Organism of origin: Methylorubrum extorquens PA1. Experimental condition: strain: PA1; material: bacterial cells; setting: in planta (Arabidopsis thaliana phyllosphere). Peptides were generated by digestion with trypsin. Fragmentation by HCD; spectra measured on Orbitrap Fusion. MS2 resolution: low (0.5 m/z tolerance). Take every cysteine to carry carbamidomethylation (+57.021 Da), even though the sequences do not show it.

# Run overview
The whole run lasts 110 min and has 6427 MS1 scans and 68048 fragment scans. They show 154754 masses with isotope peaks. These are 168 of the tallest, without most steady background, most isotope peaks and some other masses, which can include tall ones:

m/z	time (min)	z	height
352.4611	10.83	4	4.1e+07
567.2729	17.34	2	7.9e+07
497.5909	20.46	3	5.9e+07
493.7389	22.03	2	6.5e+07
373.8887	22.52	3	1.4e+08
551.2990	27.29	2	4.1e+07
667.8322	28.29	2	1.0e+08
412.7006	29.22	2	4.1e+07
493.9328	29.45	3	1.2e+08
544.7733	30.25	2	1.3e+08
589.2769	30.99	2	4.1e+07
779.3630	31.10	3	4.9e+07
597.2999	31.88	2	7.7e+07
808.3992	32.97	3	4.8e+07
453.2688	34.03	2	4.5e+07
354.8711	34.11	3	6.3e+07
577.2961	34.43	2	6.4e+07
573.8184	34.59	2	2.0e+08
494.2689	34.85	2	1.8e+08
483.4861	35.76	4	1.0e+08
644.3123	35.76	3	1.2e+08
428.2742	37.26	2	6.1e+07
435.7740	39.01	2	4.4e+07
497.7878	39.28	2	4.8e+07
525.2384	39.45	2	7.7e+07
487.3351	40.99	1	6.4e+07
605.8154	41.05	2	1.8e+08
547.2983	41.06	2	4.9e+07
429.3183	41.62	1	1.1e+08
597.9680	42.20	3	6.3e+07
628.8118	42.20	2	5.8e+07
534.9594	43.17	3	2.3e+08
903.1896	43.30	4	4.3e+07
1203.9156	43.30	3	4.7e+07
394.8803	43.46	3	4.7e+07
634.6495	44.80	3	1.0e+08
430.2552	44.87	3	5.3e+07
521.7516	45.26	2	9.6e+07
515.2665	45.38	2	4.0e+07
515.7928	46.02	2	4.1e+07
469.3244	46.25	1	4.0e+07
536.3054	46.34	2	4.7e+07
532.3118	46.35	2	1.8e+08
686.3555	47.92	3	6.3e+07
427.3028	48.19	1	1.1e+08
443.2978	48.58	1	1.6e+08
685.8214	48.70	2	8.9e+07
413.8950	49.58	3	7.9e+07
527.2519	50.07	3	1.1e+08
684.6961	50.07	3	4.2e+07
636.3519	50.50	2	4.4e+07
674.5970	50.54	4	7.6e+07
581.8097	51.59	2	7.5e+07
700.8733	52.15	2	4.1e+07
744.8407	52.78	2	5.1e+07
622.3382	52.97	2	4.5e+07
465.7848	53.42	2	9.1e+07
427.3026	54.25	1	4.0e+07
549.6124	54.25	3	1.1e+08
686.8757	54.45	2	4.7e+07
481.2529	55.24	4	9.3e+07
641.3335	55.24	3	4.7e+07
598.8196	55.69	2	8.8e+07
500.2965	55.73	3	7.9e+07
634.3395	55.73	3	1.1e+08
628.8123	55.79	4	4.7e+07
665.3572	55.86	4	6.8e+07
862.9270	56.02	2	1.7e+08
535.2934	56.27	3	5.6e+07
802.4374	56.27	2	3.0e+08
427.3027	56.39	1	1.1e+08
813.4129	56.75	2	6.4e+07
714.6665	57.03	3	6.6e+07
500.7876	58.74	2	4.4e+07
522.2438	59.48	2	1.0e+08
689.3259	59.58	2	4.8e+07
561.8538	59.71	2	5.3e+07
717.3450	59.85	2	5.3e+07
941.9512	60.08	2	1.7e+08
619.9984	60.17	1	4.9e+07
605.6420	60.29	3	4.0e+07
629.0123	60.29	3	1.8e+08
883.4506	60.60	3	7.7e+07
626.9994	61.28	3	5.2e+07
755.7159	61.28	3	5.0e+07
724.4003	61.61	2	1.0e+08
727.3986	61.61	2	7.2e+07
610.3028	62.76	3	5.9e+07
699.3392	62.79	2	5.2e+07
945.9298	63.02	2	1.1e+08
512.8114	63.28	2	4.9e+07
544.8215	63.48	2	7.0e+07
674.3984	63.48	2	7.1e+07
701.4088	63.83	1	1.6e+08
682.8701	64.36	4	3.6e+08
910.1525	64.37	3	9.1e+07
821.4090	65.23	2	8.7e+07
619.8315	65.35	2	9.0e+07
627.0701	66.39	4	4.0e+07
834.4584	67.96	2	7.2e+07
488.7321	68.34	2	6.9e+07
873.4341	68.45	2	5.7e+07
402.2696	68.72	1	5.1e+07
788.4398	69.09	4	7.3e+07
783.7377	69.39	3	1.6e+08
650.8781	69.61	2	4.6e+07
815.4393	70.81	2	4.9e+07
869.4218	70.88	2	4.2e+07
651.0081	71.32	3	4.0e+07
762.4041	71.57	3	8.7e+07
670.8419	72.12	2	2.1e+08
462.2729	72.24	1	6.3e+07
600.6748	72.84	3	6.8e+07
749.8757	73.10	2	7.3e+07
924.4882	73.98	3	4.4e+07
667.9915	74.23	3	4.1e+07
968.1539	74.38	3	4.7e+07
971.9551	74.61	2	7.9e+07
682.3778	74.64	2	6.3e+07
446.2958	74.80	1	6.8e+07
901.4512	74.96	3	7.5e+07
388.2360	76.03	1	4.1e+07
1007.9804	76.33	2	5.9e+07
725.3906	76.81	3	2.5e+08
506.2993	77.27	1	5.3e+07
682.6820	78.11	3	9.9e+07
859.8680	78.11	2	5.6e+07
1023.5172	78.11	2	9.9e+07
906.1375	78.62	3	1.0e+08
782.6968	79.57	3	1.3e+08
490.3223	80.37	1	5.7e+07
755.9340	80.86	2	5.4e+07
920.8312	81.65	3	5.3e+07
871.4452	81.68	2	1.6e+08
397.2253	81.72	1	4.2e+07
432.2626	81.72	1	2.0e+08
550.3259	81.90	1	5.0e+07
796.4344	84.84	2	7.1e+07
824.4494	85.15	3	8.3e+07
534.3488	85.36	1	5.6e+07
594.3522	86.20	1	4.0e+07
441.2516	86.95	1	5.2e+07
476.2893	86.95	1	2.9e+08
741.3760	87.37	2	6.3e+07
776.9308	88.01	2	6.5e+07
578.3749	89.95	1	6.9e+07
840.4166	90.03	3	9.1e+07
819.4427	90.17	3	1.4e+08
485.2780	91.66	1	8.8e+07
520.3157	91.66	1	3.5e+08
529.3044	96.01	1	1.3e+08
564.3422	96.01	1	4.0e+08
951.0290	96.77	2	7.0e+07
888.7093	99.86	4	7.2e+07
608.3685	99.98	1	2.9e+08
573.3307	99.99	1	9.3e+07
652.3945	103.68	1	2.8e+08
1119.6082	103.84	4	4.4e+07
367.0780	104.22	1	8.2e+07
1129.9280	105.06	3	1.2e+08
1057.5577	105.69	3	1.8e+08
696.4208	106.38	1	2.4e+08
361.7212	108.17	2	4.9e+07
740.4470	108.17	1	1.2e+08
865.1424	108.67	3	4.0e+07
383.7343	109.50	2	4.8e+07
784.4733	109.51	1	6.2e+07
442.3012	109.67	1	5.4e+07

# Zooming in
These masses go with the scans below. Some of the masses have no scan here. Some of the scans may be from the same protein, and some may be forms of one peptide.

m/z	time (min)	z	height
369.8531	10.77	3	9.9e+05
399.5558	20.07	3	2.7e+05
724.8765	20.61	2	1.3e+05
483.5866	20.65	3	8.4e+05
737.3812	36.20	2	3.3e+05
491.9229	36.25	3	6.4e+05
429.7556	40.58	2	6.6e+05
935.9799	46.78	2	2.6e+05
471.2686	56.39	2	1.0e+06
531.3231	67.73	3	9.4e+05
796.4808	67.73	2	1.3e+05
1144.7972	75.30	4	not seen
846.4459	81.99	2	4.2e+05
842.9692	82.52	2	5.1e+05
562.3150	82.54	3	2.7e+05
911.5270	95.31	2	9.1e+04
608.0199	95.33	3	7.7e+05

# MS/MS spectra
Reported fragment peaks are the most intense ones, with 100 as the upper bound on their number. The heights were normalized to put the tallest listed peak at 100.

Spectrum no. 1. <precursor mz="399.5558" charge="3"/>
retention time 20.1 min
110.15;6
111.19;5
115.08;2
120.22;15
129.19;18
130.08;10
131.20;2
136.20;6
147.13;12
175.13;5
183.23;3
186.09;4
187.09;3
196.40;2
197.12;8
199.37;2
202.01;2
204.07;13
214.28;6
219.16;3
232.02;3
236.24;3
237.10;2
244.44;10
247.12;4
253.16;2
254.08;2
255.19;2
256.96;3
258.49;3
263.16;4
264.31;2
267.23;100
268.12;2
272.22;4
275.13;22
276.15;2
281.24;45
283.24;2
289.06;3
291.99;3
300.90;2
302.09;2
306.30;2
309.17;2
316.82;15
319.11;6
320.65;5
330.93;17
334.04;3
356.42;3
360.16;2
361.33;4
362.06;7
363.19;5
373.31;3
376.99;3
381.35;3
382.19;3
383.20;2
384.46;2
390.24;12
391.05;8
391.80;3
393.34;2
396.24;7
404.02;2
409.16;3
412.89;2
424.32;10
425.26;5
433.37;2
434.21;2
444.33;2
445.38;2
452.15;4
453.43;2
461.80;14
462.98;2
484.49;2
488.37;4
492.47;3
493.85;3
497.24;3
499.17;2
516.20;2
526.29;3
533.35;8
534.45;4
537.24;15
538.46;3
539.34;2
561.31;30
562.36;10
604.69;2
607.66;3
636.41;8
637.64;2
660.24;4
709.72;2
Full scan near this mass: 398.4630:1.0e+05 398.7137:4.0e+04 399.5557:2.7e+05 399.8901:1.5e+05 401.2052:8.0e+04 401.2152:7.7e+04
Explained peaks: [(147.13, "y1 +K"), (204.07, "y2 +G"), (275.13, "y3 +A"), (390.24, "y4 +D"), (537.24, "y5 +F"), (636.41, "y6 +V"), (424.32, "b4"), (561.31, "b5 +H"), (281.24, "b5 2+"), (330.93, "b6 2+ +V"), (461.80, "b8 2+ +FD"), (129.19, "y1-H2O or y3-H2O 2+"), (110.15, "immonium H"), (120.22, "immonium F"), (562.36, "b5 isotope")]
Suggested sequence: GRPLHVFDAGK
Posterior probability: 0.99

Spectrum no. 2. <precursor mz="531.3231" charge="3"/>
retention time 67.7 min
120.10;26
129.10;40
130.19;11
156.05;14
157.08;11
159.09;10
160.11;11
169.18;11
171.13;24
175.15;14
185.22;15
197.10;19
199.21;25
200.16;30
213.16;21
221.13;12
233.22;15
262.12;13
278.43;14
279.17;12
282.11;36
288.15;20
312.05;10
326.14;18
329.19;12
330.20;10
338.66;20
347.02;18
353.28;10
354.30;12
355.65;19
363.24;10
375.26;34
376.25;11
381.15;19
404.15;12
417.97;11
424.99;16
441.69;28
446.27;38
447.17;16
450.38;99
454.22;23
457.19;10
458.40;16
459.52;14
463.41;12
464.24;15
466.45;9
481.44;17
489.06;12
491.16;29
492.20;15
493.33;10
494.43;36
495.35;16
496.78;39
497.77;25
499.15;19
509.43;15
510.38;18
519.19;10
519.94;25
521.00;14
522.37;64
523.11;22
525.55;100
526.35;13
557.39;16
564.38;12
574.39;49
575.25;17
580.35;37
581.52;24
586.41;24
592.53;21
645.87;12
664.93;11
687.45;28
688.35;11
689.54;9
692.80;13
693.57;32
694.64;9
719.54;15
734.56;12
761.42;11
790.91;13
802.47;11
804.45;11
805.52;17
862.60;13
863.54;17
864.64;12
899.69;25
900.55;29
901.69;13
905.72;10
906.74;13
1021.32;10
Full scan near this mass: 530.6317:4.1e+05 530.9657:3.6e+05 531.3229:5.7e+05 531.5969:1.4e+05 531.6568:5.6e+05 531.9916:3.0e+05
Explained peaks: [(175.15, "y1 +R"), (262.12, "y2 +S"), (375.26, "y3 +I"), (446.27, "y4 +A"), (574.39, "y5 +Q"), (687.45, "y6 +L"), (802.47, "y7 +D"), (450.38, "y8 2+ +P"), (200.16, "b2 +AK"), (580.35, "b6"), (693.57, "b7 +L"), (279.17, "b3-H2O"), (525.55, "p-H2O 3+"), (376.25, "y3 isotope"), (575.25, "y5 isotope"), (688.35, "y6 isotope"), (694.64, "b7 isotope")]
Suggested sequence: AKPALVLPDLQAISR
Posterior probability: 0.99

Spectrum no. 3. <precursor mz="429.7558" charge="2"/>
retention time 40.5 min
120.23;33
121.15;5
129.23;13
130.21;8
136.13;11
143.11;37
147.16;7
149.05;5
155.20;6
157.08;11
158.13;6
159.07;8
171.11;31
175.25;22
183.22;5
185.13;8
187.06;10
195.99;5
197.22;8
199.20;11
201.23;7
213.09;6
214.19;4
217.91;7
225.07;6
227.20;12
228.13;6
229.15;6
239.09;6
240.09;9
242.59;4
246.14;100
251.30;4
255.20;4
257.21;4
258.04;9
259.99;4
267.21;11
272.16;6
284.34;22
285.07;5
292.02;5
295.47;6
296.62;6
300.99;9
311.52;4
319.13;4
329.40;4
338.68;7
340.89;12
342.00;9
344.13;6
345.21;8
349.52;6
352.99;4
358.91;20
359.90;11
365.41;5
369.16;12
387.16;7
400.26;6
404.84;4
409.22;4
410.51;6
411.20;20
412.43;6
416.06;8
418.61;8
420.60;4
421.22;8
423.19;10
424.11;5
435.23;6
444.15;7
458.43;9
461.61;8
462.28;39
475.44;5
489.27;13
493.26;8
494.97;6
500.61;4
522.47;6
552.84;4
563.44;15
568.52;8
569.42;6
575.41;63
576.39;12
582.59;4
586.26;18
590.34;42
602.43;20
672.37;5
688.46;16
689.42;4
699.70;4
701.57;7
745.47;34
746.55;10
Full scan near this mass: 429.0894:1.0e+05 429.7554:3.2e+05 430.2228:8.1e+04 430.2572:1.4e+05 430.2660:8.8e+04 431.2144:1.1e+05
Explained peaks: [(175.25, "y1 +R"), (246.14, "y2 +A"), (462.28, "y4 +TD"), (575.41, "y5 +I"), (688.46, "y6 +I"), (745.47, "y7 +G"), (171.11, "b2 +LG"), (284.34, "b3 +I"), (157.08, "y1-H2O"), (143.11, "a2"), (576.39, "y5 isotope"), (689.42, "y6 isotope"), (746.55, "y7 isotope")]
Suggested sequence: LGIITDAR
Posterior probability: 0.99

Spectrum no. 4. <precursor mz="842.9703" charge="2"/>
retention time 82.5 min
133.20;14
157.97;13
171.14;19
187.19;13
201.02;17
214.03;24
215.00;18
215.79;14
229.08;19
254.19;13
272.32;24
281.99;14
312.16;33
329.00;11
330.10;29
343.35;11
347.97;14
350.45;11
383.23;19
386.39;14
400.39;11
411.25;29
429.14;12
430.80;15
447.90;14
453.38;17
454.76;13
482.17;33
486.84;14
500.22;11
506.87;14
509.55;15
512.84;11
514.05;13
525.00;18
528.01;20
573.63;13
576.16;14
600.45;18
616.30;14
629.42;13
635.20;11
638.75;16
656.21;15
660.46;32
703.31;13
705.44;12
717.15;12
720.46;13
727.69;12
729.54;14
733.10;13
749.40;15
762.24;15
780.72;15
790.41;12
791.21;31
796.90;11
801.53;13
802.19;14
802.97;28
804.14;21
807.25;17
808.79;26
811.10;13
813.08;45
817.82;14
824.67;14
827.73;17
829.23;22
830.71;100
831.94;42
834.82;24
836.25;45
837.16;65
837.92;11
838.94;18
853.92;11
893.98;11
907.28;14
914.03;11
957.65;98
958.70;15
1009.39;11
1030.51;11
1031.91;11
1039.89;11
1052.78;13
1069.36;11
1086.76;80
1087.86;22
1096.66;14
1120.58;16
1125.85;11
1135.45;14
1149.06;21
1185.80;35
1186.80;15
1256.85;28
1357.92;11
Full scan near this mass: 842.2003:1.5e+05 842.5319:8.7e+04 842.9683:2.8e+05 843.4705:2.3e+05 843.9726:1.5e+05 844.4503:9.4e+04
Explained peaks: [(729.54, "y6"), (957.65, "y8 +PM"), (1086.76, "y9 +E"), (1185.80, "y10 +V"), (1256.85, "y11 +A"), (229.08, "b2 +VE"), (411.25, "b4-H2O"), (958.70, "y8 isotope"), (1087.86, "y9 isotope"), (1186.80, "y10 isotope")]
Suggested sequence: VETVAVEPMLTVLQR
Posterior probability: 0.99

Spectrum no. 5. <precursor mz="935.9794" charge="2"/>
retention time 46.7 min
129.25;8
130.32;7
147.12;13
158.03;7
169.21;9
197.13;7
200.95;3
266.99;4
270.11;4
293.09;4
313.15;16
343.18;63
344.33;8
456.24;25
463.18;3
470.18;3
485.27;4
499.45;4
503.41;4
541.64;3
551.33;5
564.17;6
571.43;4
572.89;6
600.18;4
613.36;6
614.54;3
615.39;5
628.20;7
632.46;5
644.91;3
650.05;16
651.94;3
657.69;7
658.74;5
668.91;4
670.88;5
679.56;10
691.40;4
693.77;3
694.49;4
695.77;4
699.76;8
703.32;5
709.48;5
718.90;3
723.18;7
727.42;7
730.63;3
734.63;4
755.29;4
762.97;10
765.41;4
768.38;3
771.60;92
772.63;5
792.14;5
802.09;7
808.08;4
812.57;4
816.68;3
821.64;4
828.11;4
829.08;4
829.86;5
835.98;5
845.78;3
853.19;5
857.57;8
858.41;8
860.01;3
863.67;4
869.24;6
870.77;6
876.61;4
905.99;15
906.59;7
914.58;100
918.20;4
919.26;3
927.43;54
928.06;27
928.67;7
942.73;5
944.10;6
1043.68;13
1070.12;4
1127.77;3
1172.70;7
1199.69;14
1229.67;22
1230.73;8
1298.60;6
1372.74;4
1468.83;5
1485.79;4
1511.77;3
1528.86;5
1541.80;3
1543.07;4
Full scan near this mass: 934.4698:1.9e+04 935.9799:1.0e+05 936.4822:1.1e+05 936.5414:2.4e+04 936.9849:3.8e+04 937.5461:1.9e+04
Explained peaks: no ion series assigned
Suggested sequence: no reliable match

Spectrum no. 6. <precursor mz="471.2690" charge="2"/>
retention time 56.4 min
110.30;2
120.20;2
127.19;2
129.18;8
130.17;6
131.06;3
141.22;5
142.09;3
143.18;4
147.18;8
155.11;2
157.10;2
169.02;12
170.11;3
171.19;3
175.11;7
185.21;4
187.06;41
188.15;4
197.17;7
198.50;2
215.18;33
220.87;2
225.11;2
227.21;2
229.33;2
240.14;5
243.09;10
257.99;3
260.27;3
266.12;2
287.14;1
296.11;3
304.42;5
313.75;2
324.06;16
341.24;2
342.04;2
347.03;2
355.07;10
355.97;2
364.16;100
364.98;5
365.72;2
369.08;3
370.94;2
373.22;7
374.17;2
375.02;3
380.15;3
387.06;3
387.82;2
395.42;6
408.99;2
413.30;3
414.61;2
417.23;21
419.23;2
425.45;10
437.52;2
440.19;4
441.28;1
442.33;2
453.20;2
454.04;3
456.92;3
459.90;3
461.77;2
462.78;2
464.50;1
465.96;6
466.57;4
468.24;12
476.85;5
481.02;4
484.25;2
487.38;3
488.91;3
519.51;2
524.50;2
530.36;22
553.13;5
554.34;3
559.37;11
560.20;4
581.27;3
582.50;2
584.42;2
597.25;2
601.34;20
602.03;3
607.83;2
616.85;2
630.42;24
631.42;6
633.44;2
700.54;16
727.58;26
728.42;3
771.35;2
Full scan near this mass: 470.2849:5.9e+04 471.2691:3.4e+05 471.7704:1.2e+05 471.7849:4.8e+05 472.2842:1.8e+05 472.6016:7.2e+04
Explained peaks: [(147.18, "y1 +K"), (260.27, "y2 +L"), (559.37, "y5 +ADI"), (630.42, "y6 +A"), (727.58, "y7 +P"), (364.16, "y7 2+"), (215.18, "b2 +DV"), (129.18, "y1-H2O"), (197.17, "b2-H2O"), (187.06, "a2"), (560.20, "y5 isotope"), (631.42, "y6 isotope"), (728.42, "y7 isotope")]
Suggested sequence: DVPAADILK
Posterior probability: 0.99

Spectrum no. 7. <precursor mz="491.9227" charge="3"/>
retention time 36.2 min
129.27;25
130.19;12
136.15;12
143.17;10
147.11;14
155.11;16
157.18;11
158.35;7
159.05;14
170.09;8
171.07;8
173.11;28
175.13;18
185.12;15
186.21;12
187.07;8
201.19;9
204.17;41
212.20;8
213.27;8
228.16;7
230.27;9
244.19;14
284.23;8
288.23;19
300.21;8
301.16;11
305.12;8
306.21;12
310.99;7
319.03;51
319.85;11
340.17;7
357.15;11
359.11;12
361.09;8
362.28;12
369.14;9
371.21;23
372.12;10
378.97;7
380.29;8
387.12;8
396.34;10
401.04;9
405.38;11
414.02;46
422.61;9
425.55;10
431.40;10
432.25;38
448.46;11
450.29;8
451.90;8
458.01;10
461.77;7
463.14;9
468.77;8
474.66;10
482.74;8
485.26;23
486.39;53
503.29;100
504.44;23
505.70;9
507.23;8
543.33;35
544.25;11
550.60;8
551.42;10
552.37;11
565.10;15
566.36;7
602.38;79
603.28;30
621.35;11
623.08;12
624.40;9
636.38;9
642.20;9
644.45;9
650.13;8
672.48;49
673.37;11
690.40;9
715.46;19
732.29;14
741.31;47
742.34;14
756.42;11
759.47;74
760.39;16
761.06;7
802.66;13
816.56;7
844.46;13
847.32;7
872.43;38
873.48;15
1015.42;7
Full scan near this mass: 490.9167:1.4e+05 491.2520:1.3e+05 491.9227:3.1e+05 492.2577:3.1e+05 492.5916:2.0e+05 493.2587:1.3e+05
Explained peaks: [(147.11, "y1 +K"), (204.17, "y2 +G"), (319.03, "y3 +D"), (432.25, "y4 +L"), (503.29, "y5 +A"), (602.38, "y6 +V"), (715.46, "y7 +L"), (228.16, "b2 +RA"), (357.15, "b3 +E"), (543.33, "b5 +EG"), (759.47, "b7 +ES"), (380.29, "b7 2+"), (872.43, "b8 +L"), (301.16, "y3-H2O"), (485.26, "y5-H2O"), (340.17, "b3-NH3"), (741.31, "b7-H2O"), (504.44, "y5 isotope"), (544.25, "b5 isotope"), (603.28, "y6 isotope"), (742.34, "b7-H2O isotope"), (760.39, "b7 isotope"), (873.48, "b8 isotope")]
Suggested sequence: RAEEGESLVALDGK
Posterior probability: 0.99

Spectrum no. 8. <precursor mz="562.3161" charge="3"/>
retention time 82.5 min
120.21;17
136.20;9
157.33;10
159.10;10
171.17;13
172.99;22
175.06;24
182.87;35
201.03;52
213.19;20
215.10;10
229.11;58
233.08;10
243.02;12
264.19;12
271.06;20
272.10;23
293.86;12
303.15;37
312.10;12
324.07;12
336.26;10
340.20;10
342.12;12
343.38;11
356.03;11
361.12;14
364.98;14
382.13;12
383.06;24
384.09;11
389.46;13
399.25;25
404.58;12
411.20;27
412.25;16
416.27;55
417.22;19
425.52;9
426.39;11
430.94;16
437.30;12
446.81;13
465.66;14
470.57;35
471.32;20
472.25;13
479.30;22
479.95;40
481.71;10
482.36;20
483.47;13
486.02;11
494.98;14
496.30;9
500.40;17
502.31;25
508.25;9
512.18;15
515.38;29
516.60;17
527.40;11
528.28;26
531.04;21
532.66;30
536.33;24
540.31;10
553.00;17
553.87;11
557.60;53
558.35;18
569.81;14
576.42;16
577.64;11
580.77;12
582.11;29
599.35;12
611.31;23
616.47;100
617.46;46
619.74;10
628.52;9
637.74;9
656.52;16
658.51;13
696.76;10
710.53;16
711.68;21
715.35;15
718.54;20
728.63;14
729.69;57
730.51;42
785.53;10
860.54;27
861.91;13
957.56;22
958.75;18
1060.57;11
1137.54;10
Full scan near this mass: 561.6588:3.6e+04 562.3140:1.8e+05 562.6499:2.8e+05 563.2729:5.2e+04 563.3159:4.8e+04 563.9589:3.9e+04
Explained peaks: [(175.06, "y1 +R"), (303.15, "y2 +Q"), (416.27, "y3 +L"), (515.38, "y4 +V"), (616.47, "y5 +T"), (860.54, "y7 +ML"), (430.94, "y7 2+"), (957.56, "y8 +P"), (229.11, "b2 +VE"), (599.35, "b6"), (399.25, "y3-NH3"), (411.20, "b4-H2O"), (201.03, "a2"), (417.22, "y3 isotope"), (617.46, "y5 isotope")]
Suggested sequence: VETVAVEPMLTVLQR
Posterior probability: 0.99

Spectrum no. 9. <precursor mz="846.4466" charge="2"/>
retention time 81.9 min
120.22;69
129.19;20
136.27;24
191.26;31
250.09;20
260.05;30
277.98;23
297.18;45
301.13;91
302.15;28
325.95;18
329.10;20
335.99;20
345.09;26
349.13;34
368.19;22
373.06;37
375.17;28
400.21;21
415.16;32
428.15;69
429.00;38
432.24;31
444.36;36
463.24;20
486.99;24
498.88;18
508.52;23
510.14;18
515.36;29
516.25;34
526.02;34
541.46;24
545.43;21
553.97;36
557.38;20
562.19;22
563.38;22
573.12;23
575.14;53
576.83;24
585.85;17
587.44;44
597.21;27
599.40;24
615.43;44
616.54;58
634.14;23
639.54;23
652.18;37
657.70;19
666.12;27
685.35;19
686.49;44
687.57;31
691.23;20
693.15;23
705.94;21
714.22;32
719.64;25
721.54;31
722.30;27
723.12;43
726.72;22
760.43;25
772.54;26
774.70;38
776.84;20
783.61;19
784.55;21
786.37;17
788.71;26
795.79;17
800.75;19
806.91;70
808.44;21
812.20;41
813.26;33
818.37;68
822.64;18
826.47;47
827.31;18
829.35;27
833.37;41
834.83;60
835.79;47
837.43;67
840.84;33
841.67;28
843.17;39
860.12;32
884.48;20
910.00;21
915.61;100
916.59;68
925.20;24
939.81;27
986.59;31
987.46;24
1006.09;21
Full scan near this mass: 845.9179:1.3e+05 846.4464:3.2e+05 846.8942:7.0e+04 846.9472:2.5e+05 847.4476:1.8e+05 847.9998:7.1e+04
Explained peaks: [(301.13, "y3 +PGK"), (400.21, "y4 +V"), (563.38, "y5 +Y"), (721.54, "y7 +GT"), (818.37, "y8 +P"), (915.61, "y9 +P"), (986.59, "y10 +A"), (260.05, "b3 +AGM"), (373.06, "b4 +L"), (345.09, "a4"), (129.19, "b2 or y1-H2O"), (837.43, "p-H2O 2+"), (120.22, "immonium F"), (916.59, "y9 isotope"), (987.46, "y10 isotope")]
Suggested sequence: AGMLSVFAPPGTYVPGK
Posterior probability: 0.99

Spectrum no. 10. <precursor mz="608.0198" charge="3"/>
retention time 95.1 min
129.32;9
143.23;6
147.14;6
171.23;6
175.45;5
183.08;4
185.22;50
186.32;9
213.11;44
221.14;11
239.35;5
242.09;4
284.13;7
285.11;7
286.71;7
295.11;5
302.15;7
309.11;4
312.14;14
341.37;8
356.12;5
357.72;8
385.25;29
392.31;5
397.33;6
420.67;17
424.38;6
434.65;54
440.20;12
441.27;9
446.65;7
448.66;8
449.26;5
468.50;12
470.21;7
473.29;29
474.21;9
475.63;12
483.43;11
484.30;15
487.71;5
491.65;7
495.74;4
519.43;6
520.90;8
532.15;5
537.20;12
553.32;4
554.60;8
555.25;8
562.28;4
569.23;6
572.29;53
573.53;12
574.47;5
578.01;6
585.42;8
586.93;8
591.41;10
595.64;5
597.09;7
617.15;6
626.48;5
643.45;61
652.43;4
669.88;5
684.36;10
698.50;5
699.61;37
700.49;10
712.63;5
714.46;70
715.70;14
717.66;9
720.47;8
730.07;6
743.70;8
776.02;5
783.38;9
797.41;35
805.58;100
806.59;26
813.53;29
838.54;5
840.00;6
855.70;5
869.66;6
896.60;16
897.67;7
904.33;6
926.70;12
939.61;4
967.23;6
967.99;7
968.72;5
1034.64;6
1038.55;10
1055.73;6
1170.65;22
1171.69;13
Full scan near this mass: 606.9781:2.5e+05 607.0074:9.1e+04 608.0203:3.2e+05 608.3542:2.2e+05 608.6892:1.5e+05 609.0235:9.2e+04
Explained peaks: [(473.29, "y4"), (572.29, "y5 +V"), (643.45, "y6 +A"), (714.46, "y7 +A"), (813.53, "y8 +V"), (926.70, "y9 +I"), (1055.73, "y10 +E"), (1170.65, "y11 +D"), (699.61, "y13 2+ +VK"), (805.58, "y15 2+ +PD"), (213.11, "b2 +IV"), (652.43, "b6"), (896.60, "b8 +DE"), (185.22, "a2"), (474.21, "y4 isotope"), (897.67, "b8 isotope"), (1171.69, "y11 isotope")]
Suggested sequence: IVPDVKDEIVAAVNALR
Posterior probability: 0.99

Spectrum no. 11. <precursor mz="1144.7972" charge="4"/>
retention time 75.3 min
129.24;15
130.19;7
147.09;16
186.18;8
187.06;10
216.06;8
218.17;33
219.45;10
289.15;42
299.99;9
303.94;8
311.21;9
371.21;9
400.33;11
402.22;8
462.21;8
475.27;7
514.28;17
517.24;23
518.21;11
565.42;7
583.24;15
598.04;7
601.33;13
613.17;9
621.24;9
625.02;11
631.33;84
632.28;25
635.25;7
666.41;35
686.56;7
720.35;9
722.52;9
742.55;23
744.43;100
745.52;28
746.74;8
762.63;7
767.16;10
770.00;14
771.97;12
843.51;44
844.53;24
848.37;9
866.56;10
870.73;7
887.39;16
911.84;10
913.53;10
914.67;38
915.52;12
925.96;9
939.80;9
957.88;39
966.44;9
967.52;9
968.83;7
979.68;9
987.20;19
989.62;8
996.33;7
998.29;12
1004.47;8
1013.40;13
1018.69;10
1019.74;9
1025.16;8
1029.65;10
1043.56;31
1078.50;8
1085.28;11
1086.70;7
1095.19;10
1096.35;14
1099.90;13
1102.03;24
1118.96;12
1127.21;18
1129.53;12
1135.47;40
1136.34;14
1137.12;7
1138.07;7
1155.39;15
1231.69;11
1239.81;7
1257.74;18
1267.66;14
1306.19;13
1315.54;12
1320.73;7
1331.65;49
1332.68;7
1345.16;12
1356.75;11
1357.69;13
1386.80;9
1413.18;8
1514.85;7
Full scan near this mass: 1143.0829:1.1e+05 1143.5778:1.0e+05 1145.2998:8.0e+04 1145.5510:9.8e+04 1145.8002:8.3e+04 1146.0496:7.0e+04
Explained peaks: no ion series assigned
Suggested sequence: unassigned

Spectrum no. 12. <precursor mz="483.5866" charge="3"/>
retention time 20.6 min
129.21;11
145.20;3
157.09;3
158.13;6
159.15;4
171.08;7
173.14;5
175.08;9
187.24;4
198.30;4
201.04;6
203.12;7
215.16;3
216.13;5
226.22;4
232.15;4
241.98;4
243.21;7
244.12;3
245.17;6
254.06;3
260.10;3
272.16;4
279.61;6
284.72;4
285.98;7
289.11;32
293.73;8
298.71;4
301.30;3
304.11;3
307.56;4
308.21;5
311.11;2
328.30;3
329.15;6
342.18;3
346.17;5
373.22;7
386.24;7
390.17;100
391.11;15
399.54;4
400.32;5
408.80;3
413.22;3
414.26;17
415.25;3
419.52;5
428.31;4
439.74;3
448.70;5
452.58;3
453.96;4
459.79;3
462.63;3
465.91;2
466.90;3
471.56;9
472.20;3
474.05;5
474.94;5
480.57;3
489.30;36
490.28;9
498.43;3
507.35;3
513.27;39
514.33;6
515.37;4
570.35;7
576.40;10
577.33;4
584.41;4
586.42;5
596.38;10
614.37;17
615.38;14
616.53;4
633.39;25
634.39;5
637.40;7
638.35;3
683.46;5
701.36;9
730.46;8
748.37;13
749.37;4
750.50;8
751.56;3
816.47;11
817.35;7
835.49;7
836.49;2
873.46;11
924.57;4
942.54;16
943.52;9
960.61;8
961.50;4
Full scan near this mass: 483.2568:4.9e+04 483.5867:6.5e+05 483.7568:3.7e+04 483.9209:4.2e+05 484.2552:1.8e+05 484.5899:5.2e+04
Explained peaks: [(175.08, "y1 +R"), (232.15, "y2 +G"), (289.11, "y3 +G"), (390.17, "y4 +T"), (489.30, "y5 +V"), (576.40, "y6 +S"), (633.39, "y7 +G"), (748.37, "y8 +D"), (835.49, "y9 +S"), (414.26, "b4"), (513.27, "b5 +V"), (614.37, "b6 +T"), (701.36, "b7 +S"), (816.47, "b8 +D"), (873.46, "b9 +G"), (596.38, "b6-H2O"), (942.54, "b10-H2O"), (216.13, "a2"), (391.11, "y4 isotope"), (415.25, "b4 isotope"), (490.28, "y5 isotope"), (514.33, "b5 isotope"), (577.33, "y6 isotope"), (634.39, "y7 isotope"), (749.37, "y8 isotope"), (836.49, "y9 isotope"), (943.52, "b10-H2O isotope")]
Suggested sequence: SRGIVTSDGSVTGGR
Posterior probability: 0.99

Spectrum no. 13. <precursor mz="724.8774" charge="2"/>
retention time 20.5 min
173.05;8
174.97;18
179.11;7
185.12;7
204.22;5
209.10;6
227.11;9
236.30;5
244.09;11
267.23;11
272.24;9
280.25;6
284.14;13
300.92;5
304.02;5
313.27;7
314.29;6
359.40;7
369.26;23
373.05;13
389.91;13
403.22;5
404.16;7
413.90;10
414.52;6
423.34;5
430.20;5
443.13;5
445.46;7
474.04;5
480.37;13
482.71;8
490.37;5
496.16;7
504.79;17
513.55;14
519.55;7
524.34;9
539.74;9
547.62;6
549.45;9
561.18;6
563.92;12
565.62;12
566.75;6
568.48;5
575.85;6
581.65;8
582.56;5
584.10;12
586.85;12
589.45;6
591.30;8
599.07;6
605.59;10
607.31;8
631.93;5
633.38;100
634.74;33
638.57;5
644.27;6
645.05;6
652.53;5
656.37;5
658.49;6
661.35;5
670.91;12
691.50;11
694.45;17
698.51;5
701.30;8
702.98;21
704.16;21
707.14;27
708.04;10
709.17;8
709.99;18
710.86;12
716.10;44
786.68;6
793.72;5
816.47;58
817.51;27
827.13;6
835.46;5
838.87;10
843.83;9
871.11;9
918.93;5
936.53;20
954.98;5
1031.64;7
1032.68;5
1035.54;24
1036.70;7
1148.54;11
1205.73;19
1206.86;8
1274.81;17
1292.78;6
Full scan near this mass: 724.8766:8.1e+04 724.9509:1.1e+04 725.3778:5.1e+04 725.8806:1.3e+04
Same neutral mass as scan 12, at another charge and at about the same time. Recurring here: scan 12's b5, b7, b8, y1, y7 and y9.
Explained peaks: [(174.97, "y1 +R"), (633.38, "y7"), (835.46, "y9 +SD"), (936.53, "y10 +T"), (1035.54, "y11 +V"), (1148.54, "y12 +I"), (1205.73, "y13 +G"), (244.09, "b2 +SR"), (513.55, "b5 +GIV"), (701.30, "b7 +TS"), (816.47, "b8 +D"), (1274.81, "b14"), (272.24, "y3-NH3"), (227.11, "b2-NH3"), (284.14, "b3-NH3"), (1031.64, "a11"), (716.10, "p-H2O 2+"), (817.51, "b8 isotope"), (1036.70, "y11 isotope"), (1206.86, "y13 isotope")]
Suggested sequence: SRGIVTSDGSVTGGR
Posterior probability: 0.99

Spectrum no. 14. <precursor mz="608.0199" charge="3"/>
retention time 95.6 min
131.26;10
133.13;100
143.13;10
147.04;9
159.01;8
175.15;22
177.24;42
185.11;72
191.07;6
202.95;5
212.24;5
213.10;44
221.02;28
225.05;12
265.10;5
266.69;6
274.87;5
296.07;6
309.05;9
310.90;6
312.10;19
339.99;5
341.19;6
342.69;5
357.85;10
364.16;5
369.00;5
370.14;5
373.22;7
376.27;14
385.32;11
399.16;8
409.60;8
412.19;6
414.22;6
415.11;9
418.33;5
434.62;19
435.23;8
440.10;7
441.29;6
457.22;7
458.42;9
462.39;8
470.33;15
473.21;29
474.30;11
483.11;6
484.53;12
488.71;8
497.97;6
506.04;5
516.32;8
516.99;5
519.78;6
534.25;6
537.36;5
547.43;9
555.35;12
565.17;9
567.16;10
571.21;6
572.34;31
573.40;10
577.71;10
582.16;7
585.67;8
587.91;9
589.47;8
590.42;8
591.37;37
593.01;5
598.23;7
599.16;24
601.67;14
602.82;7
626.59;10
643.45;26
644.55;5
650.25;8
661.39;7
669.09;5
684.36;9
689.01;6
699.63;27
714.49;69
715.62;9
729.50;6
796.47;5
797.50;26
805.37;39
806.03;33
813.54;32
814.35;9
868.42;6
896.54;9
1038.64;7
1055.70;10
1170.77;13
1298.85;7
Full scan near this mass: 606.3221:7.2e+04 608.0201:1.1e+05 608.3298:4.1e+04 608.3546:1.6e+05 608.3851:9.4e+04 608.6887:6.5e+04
Same precursor as scan 10 and at about the same time. The peaks in common include scan 10's y5, y6, y7, y8, y10, y11, y13 2+ and y15 2+.
Explained peaks: [(175.15, "y1 +R"), (473.21, "y4 +NAL"), (572.34, "y5 +V"), (643.45, "y6 +A"), (714.49, "y7 +A"), (357.85, "y7 2+"), (813.54, "y8 +V"), (1055.70, "y10 +EI"), (1170.77, "y11 +D"), (1298.85, "y12 +K"), (699.63, "y13 2+ +V"), (805.37, "y15 2+ +PD"), (213.10, "b2 +IV"), (896.54, "b8"), (1038.64, "y10-NH3"), (185.11, "a2"), (474.30, "y4 isotope"), (573.40, "y5 isotope"), (644.55, "y6 isotope"), (715.62, "y7 isotope"), (814.35, "y8 isotope")]
Suggested sequence: IVPDVKDEIVAAVNALR
Posterior probability: 0.99

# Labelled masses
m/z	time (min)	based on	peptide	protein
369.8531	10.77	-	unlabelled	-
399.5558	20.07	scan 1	GRPLHVFDAGK	a variant or close relative of pheT
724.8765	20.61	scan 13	SRGIVTSDGSVTGGR	Lipoprotein (A0A2N9AID5)
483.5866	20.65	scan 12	SRGIVTSDGSVTGGR	Lipoprotein (A0A2N9AID5)
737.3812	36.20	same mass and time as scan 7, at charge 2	RAEEGESLVALDGK	pheT
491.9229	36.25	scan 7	RAEEGESLVALDGK	pheT
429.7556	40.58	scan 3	LGIITDAR	pheT
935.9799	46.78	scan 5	unlabelled	-
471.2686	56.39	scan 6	DVPAADILK	pheT
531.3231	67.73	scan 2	AKPALVLPDLQAISR	pheT
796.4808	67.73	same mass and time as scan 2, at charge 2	AKPALVLPDLQAISR	pheT
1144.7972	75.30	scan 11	unlabelled	-
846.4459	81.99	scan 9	AGMLSVFAPPGTYVPGK	pheT
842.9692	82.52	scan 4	VETVAVEPMLTVLQR	pheT
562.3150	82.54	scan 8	VETVAVEPMLTVLQR	pheT
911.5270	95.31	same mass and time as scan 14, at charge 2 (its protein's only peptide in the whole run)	IVPDVKDEIVAAVNALR	Competence/damage-inducible protein A (A0AAX3WIQ2) (rests on one peptide)
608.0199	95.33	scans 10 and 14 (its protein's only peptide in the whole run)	IVPDVKDEIVAAVNALR	Competence/damage-inducible protein A (A0AAX3WIQ2) (rests on one peptide)

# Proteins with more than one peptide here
- Scans 1, 2, 3, 4, 6, 7, 8 and 9: 7 peptides of Phenylalanine--tRNA ligase beta subunit (pheT, A0AAX3WMI9, Methylorubrum extorquens) or of its close relatives.